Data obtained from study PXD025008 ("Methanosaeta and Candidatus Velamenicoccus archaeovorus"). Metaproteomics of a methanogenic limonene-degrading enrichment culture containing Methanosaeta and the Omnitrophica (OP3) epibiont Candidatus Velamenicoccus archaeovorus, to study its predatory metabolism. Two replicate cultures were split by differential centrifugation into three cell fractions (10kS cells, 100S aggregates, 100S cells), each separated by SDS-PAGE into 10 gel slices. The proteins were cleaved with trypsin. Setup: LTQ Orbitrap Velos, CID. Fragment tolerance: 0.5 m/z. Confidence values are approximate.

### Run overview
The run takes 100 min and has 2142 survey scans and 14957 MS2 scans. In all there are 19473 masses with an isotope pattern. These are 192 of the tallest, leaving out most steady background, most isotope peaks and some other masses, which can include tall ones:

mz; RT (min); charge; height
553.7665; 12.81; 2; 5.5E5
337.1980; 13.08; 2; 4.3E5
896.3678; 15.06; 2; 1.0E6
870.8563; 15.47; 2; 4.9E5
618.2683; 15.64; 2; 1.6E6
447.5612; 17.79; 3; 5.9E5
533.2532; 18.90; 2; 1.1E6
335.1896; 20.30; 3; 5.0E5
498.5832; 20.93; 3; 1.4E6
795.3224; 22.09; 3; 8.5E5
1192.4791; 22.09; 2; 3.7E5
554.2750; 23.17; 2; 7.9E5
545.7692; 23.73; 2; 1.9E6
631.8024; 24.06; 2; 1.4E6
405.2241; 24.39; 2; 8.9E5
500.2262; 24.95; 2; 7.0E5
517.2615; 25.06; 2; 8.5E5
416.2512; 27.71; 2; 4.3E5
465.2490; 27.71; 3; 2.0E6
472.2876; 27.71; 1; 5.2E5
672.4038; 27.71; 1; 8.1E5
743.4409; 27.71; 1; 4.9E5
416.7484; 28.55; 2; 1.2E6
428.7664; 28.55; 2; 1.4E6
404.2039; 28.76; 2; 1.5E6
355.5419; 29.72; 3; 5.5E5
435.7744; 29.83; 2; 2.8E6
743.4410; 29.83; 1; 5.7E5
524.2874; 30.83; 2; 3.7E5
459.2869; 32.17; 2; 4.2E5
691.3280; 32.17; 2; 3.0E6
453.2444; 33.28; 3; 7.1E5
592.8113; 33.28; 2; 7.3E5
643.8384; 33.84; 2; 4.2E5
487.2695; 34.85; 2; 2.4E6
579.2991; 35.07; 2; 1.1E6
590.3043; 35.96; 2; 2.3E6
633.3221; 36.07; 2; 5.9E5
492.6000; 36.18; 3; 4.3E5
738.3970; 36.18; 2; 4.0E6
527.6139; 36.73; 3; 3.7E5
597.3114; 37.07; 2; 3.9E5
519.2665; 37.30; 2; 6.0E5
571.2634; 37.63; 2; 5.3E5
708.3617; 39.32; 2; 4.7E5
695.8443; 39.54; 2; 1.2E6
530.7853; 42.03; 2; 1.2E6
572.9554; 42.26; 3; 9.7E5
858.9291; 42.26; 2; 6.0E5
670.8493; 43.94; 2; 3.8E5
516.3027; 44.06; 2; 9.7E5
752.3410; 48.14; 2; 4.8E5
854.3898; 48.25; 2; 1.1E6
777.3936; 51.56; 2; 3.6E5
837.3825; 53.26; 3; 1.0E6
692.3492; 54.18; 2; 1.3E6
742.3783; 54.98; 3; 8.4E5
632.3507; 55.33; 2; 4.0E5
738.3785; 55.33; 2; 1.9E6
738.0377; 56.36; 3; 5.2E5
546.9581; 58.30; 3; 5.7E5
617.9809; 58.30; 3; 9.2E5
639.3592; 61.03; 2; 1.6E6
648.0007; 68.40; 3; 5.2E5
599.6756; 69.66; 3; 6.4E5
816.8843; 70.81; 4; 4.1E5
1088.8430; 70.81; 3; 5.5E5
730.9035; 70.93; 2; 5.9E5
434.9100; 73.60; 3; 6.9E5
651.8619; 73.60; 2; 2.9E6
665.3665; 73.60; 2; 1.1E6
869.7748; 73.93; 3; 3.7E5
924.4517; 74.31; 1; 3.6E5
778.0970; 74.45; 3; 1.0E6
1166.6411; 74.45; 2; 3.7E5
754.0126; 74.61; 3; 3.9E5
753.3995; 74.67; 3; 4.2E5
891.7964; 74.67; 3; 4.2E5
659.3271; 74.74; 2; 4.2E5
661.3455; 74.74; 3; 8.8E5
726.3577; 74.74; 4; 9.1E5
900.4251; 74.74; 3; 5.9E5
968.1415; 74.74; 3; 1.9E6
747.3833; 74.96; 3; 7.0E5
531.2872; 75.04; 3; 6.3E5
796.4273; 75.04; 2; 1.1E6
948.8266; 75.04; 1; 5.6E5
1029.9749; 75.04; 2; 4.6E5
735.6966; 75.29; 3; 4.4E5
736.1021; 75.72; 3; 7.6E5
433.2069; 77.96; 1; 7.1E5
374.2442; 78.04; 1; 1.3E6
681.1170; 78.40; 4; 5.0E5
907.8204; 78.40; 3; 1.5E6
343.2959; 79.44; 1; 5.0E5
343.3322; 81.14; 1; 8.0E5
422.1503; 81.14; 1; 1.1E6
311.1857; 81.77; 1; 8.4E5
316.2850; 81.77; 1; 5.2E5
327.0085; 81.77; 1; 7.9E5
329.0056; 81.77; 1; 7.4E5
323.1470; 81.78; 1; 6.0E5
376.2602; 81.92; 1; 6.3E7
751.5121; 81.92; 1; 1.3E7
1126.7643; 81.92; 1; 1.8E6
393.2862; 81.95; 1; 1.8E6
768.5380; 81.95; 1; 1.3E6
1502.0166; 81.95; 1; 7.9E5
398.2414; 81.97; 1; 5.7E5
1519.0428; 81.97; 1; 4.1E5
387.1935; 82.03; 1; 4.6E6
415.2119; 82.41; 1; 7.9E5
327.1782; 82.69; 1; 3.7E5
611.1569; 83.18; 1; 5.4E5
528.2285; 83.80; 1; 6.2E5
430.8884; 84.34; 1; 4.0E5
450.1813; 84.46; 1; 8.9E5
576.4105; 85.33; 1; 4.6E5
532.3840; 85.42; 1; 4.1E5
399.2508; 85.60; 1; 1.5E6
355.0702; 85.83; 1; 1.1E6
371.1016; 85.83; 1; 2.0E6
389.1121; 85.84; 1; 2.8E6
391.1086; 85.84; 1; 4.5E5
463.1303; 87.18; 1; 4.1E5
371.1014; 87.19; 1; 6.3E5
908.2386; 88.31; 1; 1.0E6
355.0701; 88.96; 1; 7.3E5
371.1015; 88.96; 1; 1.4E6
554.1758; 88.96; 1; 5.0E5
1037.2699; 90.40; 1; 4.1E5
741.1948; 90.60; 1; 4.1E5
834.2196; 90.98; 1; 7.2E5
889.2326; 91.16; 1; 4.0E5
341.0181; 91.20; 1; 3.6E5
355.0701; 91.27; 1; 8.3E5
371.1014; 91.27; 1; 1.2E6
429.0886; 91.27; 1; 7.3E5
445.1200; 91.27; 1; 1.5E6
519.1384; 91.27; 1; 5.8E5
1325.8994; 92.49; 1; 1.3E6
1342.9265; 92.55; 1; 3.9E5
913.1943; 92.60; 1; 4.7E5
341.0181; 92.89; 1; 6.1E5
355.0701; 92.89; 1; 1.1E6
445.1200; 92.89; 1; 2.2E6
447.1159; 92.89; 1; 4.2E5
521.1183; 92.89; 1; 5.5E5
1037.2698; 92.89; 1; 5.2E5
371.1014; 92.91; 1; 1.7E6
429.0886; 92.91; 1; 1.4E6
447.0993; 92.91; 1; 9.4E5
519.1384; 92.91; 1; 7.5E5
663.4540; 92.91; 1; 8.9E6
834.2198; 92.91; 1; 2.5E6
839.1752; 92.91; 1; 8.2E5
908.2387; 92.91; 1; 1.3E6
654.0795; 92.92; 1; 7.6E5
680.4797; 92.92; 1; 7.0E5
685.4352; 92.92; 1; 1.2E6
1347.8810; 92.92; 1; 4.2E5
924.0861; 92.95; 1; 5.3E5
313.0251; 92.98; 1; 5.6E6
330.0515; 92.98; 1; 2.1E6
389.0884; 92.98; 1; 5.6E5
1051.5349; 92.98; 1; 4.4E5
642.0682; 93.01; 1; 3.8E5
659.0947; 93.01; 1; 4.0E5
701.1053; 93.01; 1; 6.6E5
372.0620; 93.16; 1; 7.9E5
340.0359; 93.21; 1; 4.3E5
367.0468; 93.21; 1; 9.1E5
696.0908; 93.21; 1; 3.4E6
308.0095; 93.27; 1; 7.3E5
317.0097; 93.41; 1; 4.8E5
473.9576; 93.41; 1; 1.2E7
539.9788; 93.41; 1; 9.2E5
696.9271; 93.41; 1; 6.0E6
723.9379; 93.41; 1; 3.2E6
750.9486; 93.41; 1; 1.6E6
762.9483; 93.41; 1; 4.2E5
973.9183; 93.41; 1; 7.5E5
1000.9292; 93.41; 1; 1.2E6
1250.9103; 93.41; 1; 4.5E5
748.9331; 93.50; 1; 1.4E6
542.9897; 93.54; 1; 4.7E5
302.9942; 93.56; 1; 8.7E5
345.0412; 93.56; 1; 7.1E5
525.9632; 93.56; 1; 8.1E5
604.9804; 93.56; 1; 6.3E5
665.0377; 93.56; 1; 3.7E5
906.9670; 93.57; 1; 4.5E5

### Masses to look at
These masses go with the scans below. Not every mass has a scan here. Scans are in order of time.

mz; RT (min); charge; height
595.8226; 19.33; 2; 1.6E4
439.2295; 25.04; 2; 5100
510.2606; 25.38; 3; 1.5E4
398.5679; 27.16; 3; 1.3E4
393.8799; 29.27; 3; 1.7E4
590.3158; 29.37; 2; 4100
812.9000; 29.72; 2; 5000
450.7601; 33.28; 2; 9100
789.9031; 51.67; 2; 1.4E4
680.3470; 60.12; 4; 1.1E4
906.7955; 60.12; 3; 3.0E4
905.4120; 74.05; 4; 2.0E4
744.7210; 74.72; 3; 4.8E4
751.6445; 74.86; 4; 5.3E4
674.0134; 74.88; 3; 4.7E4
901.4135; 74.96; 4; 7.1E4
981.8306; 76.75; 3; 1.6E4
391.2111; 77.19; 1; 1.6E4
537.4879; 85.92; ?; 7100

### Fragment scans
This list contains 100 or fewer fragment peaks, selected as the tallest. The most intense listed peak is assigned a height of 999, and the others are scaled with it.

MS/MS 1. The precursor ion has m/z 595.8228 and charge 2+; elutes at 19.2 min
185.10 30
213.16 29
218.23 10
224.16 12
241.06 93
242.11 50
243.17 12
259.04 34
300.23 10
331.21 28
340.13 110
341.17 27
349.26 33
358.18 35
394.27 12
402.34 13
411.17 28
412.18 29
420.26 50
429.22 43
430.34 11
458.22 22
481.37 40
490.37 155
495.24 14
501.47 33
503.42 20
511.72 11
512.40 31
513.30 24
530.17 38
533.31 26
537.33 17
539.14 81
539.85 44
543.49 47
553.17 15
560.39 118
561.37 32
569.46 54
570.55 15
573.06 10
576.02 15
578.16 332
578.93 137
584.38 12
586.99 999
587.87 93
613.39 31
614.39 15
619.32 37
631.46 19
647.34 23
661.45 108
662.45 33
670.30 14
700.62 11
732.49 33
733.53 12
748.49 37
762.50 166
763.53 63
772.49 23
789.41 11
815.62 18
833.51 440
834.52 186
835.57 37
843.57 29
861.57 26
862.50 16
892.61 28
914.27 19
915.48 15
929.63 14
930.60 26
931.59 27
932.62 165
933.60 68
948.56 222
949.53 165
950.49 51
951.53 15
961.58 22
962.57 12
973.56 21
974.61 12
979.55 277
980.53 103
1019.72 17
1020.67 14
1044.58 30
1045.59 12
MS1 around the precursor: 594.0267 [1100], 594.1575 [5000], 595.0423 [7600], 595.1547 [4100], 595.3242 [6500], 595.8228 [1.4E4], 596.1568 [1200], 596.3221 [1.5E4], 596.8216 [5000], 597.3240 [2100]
Call: NGSVATTGTALAK, 0.99
What each peak is:
y5	503.42
y6	560.39
y7	661.45
y8	762.50
y9	833.51
y10	932.62
y12++	539.14
b4	358.18
b5	429.22
b11	973.56
b12	1044.58
b3-H2O	241.06
b4-H2O	340.13
b5-H2O	411.17
b5-NH3	412.18
b7-H2O	613.39
b9-NH3	772.49
precursor-H2O++	586.99
b5 isotope	430.34
y6 isotope	561.37
y7 isotope	662.45
y8 isotope	763.53
y9 isotope	834.52
y10 isotope	933.60
b11 isotope	974.61
b12 isotope	1045.59

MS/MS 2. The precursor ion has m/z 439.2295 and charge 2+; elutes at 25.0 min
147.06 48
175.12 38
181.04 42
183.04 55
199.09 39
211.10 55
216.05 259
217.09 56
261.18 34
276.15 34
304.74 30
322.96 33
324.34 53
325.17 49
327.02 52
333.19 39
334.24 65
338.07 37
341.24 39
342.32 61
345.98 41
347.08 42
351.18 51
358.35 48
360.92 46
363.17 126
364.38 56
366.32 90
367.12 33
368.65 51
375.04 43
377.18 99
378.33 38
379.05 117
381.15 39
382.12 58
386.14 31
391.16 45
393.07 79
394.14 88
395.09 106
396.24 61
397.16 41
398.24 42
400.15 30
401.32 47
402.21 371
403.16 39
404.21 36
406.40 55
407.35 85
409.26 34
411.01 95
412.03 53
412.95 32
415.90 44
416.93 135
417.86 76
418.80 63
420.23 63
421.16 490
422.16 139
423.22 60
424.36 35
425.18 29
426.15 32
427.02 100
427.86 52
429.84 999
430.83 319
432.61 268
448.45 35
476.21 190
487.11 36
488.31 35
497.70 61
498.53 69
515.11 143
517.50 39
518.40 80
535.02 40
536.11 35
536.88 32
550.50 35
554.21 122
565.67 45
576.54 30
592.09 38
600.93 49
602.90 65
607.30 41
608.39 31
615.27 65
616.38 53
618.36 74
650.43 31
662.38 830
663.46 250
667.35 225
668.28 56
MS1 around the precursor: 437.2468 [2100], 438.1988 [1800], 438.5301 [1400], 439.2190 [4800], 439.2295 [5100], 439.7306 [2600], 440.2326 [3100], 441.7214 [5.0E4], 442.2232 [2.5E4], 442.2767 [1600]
Call: SQWITSR, 0.85
What each peak is:
y1	175.12
y3	363.17
y4	476.21
y5	662.38
b2	216.05
b3	402.21
b4	515.11
b2-NH3	199.09
precursor-H2O++	429.84
b3 isotope	403.16
y5 isotope	663.46

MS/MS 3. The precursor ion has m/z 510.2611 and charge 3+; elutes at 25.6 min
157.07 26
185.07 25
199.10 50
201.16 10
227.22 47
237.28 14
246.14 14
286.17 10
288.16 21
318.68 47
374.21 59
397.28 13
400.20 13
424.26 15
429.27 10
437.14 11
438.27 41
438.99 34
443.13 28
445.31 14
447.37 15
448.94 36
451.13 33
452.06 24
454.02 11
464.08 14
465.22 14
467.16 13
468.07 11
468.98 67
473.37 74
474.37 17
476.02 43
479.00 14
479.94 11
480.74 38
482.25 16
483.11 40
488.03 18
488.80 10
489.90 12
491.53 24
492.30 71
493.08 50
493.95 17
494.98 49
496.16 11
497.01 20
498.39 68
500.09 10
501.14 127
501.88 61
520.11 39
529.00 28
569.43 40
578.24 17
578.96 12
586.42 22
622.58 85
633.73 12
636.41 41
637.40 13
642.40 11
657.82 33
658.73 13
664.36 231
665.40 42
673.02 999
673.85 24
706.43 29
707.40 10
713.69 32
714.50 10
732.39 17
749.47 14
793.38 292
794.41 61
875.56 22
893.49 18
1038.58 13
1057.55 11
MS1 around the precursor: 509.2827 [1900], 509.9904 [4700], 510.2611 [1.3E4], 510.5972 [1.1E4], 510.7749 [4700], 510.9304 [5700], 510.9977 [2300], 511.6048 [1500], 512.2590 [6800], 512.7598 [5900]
Call: AITGDKGSYYVQAR, 0.90
What each peak is:
y3	374.21
y4	473.37
y5	636.41
y5++	318.68
y11++	622.58
y12++	673.02
b2	185.07
b6	586.42
b10++	529.00
b9-H2O	875.56
y4 isotope	474.37
y5 isotope	637.40

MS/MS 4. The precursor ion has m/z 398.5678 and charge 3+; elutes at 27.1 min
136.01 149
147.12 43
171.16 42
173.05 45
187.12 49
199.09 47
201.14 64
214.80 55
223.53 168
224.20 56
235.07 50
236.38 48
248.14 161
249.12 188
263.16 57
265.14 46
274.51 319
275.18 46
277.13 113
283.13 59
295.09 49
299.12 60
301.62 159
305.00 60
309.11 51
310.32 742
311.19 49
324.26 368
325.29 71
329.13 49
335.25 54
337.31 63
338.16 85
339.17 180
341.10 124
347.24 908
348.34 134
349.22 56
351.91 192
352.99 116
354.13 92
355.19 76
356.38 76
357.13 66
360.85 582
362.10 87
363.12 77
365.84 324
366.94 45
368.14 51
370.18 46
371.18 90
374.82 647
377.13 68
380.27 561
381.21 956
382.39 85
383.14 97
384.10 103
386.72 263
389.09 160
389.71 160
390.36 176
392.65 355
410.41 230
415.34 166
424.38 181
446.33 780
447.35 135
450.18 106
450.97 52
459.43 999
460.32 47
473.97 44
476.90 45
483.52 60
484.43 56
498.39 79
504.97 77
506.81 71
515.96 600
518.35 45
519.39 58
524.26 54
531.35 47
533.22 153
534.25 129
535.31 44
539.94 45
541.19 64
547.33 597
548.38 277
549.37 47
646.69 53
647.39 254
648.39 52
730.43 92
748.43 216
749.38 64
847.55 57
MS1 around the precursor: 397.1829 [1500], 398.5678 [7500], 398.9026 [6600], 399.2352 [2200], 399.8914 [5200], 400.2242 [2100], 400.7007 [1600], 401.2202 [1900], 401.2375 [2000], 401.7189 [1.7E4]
Call: YLRDVTVVTK, 0.99
What each peak is:
y1	147.12
y2	248.14
y3	347.24
y4	446.33
y5	547.33
y5++	274.51
y7++	381.21
y8++	459.43
y9++	515.96
b2	277.13
b5	647.39
b6	748.43
b6++	374.82
b7	847.55
b7++	424.38
b6-H2O	730.43
b6-H2O++	365.84
a2	249.12
b7-H2O++ or b3-H2O	415.34
precursor-H2O+++	392.65
imm(Y)	136.01
y4 isotope	447.35
b5 isotope	648.39
b6 isotope	749.38

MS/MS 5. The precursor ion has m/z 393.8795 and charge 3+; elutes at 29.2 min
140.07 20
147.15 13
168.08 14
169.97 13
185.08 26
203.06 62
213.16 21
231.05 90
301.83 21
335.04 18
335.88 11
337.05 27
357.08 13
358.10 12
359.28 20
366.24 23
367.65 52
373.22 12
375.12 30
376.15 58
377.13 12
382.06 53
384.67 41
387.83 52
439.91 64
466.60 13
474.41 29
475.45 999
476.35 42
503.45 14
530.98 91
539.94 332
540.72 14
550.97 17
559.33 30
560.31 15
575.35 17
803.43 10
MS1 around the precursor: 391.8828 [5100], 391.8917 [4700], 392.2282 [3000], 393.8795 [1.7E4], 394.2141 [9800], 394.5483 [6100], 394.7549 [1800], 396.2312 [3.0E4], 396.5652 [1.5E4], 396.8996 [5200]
Call: TEAFEKDLVK, 0.99
What each peak is:
y4	474.41
y5++	301.83
y6++	366.24
y7++	439.91
y8++	475.45
y9++	539.94
b2	231.05
y9-H2O++	530.98
b2-H2O	213.16
a2	203.06

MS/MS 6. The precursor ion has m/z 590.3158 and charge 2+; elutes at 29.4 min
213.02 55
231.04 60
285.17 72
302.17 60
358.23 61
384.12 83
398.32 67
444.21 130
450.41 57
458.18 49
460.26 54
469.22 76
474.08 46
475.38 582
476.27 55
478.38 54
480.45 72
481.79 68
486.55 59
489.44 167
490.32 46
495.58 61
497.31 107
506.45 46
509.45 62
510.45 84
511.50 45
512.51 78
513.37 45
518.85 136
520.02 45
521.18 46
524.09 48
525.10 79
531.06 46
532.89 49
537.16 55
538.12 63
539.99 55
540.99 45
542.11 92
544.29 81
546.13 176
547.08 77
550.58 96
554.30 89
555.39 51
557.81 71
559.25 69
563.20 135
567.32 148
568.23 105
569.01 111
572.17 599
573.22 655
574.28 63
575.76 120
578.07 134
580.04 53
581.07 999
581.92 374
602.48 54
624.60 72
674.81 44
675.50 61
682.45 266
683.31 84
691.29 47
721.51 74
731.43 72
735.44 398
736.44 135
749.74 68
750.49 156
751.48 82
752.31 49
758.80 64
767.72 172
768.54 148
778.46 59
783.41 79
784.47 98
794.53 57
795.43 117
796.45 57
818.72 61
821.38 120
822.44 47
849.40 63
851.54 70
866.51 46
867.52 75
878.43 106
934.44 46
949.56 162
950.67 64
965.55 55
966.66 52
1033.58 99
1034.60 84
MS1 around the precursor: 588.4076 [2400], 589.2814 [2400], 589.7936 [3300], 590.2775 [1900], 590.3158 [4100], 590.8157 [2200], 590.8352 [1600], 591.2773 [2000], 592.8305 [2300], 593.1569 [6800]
Call: TEAFEKDLVK, 0.99
What each peak is:
y5	602.48
y6	731.43
y7	878.43
y8	949.56
y8++	475.38
b2	231.04
b3	302.17
b5	578.07
b7	821.38
b8	934.44
b9	1033.58
b2-H2O	213.02
precursor-H2O++	581.07
b7 isotope	822.44
y8 isotope	950.67

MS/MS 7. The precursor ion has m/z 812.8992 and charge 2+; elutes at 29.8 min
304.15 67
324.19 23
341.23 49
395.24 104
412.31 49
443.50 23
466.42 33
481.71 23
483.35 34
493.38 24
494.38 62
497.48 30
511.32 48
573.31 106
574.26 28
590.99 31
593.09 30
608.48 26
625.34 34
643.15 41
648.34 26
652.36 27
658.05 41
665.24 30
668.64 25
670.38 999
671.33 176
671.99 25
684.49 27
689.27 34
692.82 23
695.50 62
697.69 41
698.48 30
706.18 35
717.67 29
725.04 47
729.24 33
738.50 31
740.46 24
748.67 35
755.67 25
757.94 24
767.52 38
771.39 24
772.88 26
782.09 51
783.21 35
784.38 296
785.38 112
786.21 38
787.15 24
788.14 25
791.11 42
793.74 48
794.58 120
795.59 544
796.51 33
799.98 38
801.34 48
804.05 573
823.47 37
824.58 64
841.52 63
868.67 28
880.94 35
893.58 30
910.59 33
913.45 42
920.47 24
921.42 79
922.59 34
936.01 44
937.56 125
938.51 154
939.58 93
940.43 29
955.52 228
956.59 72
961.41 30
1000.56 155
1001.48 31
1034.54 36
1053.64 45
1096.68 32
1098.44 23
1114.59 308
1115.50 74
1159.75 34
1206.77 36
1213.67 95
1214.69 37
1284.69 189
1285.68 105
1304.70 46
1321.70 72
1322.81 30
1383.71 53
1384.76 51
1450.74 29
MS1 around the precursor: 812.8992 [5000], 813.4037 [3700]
Call: QLVAVNSENPPGDER, 0.99
What each peak is:
y2	304.15
y5	573.31
y6	670.38
y7	784.38
y8	913.45
y9	1000.56
y10	1114.59
y11	1213.67
y12	1284.69
y13	1383.71
b3	341.23
b4	412.31
b5	511.32
b6	625.34
b8	841.52
b9	955.52
b12	1206.77
b13	1321.70
b14	1450.74
y6-H2O	652.36
b3-NH3	324.19
b4-NH3	395.24
b5-H2O	493.38
b5-NH3	494.38
b6-NH3	608.48
b7-NH3	695.50
b8-H2O	823.47
b9-H2O	937.56
b9-NH3	938.51
b10-H2O	1034.54
b13-NH3	1304.70
a5	483.35
a7	684.49
precursor-H2O++	804.05
y5 isotope	574.26
y6 isotope	671.33
y7 isotope	785.38
b9-NH3 isotope	939.58
b9 isotope	956.59
y9 isotope	1001.48
y10 isotope	1115.50
y11 isotope	1214.69
y12 isotope	1285.68
b13 isotope	1322.81
y13 isotope	1384.76

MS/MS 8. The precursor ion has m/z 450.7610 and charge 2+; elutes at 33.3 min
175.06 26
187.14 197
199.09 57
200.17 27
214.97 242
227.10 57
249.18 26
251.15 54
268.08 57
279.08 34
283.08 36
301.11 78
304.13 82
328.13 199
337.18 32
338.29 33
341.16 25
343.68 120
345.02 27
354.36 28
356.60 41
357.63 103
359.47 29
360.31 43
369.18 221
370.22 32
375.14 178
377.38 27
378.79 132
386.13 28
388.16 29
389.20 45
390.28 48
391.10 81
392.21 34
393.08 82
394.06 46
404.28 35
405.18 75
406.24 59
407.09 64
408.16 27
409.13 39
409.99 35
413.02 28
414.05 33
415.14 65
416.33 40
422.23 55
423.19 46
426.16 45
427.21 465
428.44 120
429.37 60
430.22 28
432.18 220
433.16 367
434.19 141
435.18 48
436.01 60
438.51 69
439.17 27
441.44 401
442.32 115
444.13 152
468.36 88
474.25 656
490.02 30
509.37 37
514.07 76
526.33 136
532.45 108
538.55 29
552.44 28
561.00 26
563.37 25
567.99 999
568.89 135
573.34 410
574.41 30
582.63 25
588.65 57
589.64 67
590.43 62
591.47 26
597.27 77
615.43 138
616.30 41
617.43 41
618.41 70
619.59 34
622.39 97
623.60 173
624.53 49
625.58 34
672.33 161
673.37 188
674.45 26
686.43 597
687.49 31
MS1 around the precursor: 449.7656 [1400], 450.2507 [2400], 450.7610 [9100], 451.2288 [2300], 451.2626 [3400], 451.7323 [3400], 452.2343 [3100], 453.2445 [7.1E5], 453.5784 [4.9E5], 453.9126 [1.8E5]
Call: DVLVVAER, 0.99
What each peak is:
y1	175.06
y2	304.13
y3	375.14
y4	474.25
y5	573.34
y6	686.43
y6++	343.68
b2	214.97
b3	328.13
b4	427.21
b5	526.33
b6	597.27
a2	187.14
precursor-H2O++	441.44
y5 isotope	574.41
y6 isotope	687.49

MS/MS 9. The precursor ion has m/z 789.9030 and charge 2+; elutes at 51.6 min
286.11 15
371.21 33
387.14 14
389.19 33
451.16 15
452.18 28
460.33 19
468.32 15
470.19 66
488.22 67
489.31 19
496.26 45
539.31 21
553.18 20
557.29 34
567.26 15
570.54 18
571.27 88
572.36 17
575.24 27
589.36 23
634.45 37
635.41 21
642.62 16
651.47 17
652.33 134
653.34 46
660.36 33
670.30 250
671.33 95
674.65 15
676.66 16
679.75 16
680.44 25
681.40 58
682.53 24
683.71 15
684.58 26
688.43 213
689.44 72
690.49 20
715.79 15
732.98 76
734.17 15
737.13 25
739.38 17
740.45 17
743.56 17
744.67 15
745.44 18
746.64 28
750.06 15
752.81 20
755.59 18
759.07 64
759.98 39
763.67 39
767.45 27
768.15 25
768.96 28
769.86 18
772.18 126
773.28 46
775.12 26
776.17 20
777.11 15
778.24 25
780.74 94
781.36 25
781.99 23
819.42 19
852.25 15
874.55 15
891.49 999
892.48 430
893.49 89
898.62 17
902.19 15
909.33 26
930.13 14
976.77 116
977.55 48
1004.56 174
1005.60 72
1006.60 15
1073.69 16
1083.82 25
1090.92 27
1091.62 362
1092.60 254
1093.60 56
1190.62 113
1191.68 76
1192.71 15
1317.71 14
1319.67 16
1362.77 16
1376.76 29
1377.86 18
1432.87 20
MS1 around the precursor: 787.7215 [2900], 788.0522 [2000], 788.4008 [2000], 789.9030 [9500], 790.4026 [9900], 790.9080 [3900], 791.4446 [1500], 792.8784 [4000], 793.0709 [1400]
Call: TTGEVSLPINASFDK, 0.99
What each peak is:
y4	496.26
y6	681.40
y8	891.49
y9	1004.56
y10	1091.62
y11	1190.62
y13	1376.76
b4	389.19
b5	488.22
b6	575.24
b7	688.43
b14	1432.87
b4-H2O	371.21
b5-H2O	470.19
b6-H2O	557.29
b7-H2O	670.30
b8-H2O	767.45
precursor-H2O++	780.74
b5 isotope	489.31
b7-H2O isotope	671.33
y6 isotope	682.53
b7 isotope	689.44
y8 isotope	892.48
y9 isotope	1005.60
y10 isotope	1092.60
y11 isotope	1191.68
y13 isotope	1377.86

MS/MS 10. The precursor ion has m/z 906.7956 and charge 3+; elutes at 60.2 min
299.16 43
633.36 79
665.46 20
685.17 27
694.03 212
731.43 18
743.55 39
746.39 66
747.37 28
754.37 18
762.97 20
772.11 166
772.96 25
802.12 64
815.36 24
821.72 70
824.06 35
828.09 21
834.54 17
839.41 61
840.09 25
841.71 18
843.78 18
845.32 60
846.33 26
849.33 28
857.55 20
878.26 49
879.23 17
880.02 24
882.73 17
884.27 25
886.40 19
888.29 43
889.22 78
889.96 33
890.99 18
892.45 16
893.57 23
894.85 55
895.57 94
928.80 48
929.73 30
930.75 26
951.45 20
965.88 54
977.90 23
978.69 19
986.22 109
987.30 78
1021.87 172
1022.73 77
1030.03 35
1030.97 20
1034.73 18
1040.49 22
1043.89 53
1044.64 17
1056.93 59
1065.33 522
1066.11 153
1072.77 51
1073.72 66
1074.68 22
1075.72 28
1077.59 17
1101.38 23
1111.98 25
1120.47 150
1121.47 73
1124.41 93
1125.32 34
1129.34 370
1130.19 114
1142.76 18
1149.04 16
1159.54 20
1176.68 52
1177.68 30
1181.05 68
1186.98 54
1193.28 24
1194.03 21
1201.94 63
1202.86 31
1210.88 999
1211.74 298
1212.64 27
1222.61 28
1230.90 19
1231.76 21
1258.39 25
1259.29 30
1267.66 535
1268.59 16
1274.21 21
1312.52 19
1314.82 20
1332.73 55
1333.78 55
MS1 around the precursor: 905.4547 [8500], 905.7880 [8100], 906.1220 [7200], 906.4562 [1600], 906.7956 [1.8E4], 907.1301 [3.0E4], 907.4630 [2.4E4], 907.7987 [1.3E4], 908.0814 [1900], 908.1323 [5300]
Call: GQIYQSADTLVGVGKEYYINTAATR, 0.99
What each peak is:
y6	633.36
y7	746.39
y12++	694.03
y13++	743.55
y14++	772.11
y18++	986.22
y19++	1021.87
y20++	1065.33
y21++	1129.34
y22++	1210.88
b3	299.16
b11	1176.68
b13	1332.73
b16++	824.06
y21-H2O++ or y21-NH3++	1120.47
y7 isotope	747.37
b11 isotope	1177.68
b13 isotope	1333.78

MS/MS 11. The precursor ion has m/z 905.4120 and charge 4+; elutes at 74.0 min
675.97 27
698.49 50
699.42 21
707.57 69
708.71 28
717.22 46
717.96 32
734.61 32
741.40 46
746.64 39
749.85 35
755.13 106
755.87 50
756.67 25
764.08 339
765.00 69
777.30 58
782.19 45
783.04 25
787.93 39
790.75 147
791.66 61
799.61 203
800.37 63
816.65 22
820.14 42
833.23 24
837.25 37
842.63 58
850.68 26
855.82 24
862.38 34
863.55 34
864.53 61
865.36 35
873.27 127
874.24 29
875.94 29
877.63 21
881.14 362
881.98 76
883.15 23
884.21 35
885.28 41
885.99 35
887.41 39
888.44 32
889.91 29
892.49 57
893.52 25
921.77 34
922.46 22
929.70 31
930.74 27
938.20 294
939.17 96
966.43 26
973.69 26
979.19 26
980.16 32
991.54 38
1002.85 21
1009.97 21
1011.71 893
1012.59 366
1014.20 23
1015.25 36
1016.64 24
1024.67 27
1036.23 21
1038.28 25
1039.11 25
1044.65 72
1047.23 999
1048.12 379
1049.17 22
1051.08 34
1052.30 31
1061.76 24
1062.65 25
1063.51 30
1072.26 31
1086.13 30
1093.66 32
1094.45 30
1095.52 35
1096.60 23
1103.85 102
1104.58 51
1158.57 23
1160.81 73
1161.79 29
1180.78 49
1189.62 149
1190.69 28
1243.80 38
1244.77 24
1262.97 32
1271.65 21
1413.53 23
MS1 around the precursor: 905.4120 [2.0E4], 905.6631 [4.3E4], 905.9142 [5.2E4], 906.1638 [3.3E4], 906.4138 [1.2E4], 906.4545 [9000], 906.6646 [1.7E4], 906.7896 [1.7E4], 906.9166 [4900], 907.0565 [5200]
Call: YYHVNADMTFGNLAFNPDDYHAAVDEVIAAM[+15.9949]K, 0.99
What each peak is:
y8	892.49
y9	991.54
y16++	881.14
y17++	938.20
y18++	1011.71
y19++	1047.23
y20++	1103.85
b9	1095.52
b12	1413.53
b13++	764.08
b14++	799.61
b15++	873.27
b13-H2O++	755.13
y8 isotope	893.52
b9 isotope	1096.60

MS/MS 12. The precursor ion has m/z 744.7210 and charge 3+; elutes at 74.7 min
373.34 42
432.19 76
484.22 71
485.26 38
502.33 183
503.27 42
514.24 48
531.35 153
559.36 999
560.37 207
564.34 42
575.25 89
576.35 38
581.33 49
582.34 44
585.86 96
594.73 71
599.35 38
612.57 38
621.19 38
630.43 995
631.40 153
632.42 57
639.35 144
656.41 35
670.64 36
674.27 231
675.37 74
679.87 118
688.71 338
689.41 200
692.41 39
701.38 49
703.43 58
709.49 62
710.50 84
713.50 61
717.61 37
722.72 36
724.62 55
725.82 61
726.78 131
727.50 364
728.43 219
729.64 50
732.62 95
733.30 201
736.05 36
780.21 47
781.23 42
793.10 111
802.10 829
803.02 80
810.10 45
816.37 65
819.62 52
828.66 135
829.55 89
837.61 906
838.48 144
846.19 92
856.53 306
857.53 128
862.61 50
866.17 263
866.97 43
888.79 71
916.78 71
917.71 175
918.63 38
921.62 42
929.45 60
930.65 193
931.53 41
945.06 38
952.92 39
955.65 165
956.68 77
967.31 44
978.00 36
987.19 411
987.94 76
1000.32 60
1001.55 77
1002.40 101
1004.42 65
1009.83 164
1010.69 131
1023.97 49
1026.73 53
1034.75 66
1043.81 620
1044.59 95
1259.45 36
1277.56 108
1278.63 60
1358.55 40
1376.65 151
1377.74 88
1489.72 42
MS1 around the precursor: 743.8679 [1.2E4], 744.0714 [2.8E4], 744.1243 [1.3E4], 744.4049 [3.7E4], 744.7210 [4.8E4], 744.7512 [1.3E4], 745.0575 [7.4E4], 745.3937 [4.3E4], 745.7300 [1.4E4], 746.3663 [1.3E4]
Call: TQDTEVGDGTTTAVILAGELLK, 0.99
What each peak is:
y3	373.34
y4	502.33
y5	559.36
y6	630.43
y8	856.53
y9	955.65
y10	1026.73
y11++	564.34
y20++	1002.40
b5	575.25
b6	674.27
b10	1004.42
b13	1277.56
b13++	639.35
b14	1376.65
b14++	688.71
b15	1489.72
b16++	802.10
b17++	837.61
b18++	866.17
b19++	930.65
b20++	987.19
b21++	1043.81
b14-H2O++	679.87
b16-H2O++	793.10
b17-H2O++	828.66
y4 isotope	503.27
y5 isotope	560.37
b5 isotope	576.35
y6 isotope	631.40
b6 isotope	675.37
y8 isotope	857.53
y9 isotope	956.68
b13 isotope	1278.63
b14 isotope	1377.74

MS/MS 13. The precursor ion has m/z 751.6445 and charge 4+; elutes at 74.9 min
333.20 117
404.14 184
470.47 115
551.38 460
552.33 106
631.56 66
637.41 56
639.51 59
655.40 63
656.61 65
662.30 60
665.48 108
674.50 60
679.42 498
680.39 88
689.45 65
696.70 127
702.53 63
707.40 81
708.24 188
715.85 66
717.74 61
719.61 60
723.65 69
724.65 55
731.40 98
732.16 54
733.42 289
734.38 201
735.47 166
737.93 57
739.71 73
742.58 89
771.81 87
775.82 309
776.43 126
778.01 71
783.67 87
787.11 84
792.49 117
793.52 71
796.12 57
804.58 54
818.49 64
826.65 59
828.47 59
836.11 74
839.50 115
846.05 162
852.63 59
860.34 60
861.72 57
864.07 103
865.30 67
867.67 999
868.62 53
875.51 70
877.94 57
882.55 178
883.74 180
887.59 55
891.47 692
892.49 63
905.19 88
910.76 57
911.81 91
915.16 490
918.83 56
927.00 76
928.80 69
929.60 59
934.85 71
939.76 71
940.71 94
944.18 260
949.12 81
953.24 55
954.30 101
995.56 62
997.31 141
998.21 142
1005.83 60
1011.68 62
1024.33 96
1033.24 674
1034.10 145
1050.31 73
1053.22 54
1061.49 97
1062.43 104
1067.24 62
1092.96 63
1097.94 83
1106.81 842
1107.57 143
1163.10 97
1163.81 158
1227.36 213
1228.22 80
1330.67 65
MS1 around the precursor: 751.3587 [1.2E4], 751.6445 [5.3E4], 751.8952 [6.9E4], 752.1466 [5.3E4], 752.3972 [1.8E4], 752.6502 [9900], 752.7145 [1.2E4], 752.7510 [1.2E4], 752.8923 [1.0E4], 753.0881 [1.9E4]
Call: LLELWQVPQAVATDKDDAAFLQFAASR, 0.99
What each peak is:
y3	333.20
y4	404.14
y5	551.38
y6	679.42
y7	792.49
y8++	470.47
y15++	828.47
y16++	864.07
y18++	949.12
y20++	1061.49
y20+++	708.24
y23+++	846.05
y24+++	883.74
b5	655.40
b7	882.55
b19++	1033.24
b20++	1106.81
b21++	1163.10
b22++	1227.36
b5-H2O	637.41
y5 isotope	552.33
y6 isotope	680.39
y7 isotope	793.52

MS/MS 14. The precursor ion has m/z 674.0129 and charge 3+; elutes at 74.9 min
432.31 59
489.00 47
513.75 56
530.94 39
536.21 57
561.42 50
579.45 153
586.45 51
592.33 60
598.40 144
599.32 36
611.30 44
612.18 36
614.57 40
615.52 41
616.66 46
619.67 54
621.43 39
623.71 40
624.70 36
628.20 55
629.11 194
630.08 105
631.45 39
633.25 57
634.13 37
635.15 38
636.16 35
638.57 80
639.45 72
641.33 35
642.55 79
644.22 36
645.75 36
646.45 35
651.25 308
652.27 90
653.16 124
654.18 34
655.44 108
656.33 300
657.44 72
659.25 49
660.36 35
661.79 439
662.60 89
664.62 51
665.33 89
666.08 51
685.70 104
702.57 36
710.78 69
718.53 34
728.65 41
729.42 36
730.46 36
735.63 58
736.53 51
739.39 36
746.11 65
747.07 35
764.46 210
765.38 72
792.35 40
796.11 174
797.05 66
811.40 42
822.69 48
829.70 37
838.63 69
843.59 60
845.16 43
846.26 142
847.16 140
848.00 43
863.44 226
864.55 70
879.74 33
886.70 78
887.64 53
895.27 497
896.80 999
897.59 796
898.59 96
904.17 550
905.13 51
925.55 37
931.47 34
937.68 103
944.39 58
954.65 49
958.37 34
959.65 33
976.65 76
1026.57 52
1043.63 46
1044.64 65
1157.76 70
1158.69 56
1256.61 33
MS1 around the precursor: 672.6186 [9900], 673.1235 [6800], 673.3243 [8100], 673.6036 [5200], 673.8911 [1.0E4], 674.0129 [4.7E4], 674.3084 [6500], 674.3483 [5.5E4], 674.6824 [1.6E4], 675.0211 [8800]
Call: NVIDSISDSLIVLDC[+71.0371]NTK, 0.99
What each peak is:
y4	536.21
y5	651.25
y6	764.46
y7	863.44
y8	976.65
y16++	904.17
b9	931.47
b10	1044.64
b11++	579.45
b12	1256.61
b12++	629.11
b13++	685.70
b17++	937.68
y7-NH3	846.26
y5 isotope	652.27
y6 isotope	765.38
y7 isotope	864.55

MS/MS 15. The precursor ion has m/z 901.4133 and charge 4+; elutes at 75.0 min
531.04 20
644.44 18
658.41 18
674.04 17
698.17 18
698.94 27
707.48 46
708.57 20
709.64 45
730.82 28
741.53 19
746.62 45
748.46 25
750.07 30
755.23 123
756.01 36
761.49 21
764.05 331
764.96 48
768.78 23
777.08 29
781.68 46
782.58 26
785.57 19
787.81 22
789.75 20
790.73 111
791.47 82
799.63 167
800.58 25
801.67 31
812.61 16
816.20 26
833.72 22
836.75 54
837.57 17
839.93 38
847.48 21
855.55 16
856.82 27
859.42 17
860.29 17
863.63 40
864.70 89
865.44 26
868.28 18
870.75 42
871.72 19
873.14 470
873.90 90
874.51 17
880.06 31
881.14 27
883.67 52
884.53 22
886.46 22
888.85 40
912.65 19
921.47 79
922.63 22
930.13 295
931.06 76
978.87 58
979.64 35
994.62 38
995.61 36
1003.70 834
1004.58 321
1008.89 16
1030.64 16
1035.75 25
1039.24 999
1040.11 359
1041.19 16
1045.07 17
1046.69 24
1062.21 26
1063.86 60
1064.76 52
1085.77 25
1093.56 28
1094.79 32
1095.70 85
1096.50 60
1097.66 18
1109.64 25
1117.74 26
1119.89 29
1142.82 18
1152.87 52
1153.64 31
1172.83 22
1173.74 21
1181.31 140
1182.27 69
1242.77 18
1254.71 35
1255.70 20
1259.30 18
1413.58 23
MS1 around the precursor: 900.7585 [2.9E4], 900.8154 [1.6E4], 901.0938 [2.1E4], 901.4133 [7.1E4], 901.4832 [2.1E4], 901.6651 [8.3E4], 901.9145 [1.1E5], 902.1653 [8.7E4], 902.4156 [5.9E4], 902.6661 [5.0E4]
Relative to scan 11, this peptide measures about 15.99 Da lighter. Shared peaks include that scan's b12, b13++ and b14++. Shifted by that mass, divided by the ion's charge: that scan's y18++ to 1003.70, y19++ to 1039.24, y20++ to 1095.70.
Call: YYHVNADMTFGNLAFNPDDYHAAVDEVIAAMK, 0.99
What each peak is:
y7	761.49
y10	1046.69
y11	1117.74
y18++	1003.70
y19++	1039.24
y20++	1095.70
y22++	1181.31
b6	748.46
b12	1413.58
b13++	764.05
b14++	799.63
y16++ or b15++	873.14
y17++ or b16++	930.13

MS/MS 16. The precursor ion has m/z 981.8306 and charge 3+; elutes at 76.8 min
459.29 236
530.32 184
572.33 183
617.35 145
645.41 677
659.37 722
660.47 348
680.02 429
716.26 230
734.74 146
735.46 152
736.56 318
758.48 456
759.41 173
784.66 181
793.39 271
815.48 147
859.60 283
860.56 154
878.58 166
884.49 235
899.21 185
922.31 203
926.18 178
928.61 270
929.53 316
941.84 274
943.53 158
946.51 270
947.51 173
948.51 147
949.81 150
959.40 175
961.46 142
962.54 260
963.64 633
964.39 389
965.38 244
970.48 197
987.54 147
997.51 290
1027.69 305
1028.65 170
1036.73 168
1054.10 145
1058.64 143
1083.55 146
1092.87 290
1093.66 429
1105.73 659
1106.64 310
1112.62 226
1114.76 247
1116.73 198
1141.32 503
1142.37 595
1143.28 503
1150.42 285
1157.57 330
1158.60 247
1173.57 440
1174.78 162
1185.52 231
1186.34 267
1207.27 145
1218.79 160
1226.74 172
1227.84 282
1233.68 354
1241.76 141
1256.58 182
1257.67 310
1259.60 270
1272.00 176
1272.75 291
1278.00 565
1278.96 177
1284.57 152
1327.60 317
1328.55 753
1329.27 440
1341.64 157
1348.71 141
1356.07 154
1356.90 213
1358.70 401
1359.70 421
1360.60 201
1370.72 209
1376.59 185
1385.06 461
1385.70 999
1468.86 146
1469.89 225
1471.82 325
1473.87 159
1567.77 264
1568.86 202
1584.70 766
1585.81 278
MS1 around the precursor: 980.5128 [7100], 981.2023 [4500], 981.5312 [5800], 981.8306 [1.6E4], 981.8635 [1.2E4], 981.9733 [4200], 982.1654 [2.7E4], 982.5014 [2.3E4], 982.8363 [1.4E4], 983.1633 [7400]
Call: ETLEENPAIDFVLIGEGEQTLDELLR, 0.99
What each peak is:
y4	530.32
y5	645.41
y6	758.48
y7	859.60
y8	987.54
y9	1116.73
y10	1173.57
y12	1359.70
y20++	1114.76
b6	716.26
b8	884.49
b9	997.51
b10	1112.62
b11	1259.60
b12	1358.70
b13	1471.82
b13++	736.56
b14	1584.70
b20++	1093.66
b24++	1328.55
b25++	1385.06
b21-H2O++	1141.32
y14++ or b14++	793.39
b12-NH3 or y12-H2O	1341.64
y6 isotope	759.41
y7 isotope	860.56
y12 isotope	1360.60

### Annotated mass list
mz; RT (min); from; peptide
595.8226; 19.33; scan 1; NGSVATTGTALAK
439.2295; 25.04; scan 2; SQWITSR
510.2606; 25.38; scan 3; AITGDKGSYYVQAR
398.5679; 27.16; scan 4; YLRDVTVVTK
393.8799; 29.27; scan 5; TEAFEKDLVK
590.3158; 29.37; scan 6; TEAFEKDLVK
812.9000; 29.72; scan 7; QLVAVNSENPPGDER
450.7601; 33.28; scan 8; DVLVVAER
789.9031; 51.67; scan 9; TTGEVSLPINASFDK
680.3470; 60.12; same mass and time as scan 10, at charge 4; GQIYQSADTLVGVGKEYYINTAATR
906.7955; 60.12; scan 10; GQIYQSADTLVGVGKEYYINTAATR
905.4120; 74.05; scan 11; YYHVNADMTFGNLAFNPDDYHAAVDEVIAAM[+15.9949]K
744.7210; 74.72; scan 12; TQDTEVGDGTTTAVILAGELLK
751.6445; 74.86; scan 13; LLELWQVPQAVATDKDDAAFLQFAASR
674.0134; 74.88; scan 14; NVIDSISDSLIVLDC[+71.0371]NTK
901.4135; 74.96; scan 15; YYHVNADMTFGNLAFNPDDYHAAVDEVIAAMK
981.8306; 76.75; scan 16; ETLEENPAIDFVLIGEGEQTLDELLR
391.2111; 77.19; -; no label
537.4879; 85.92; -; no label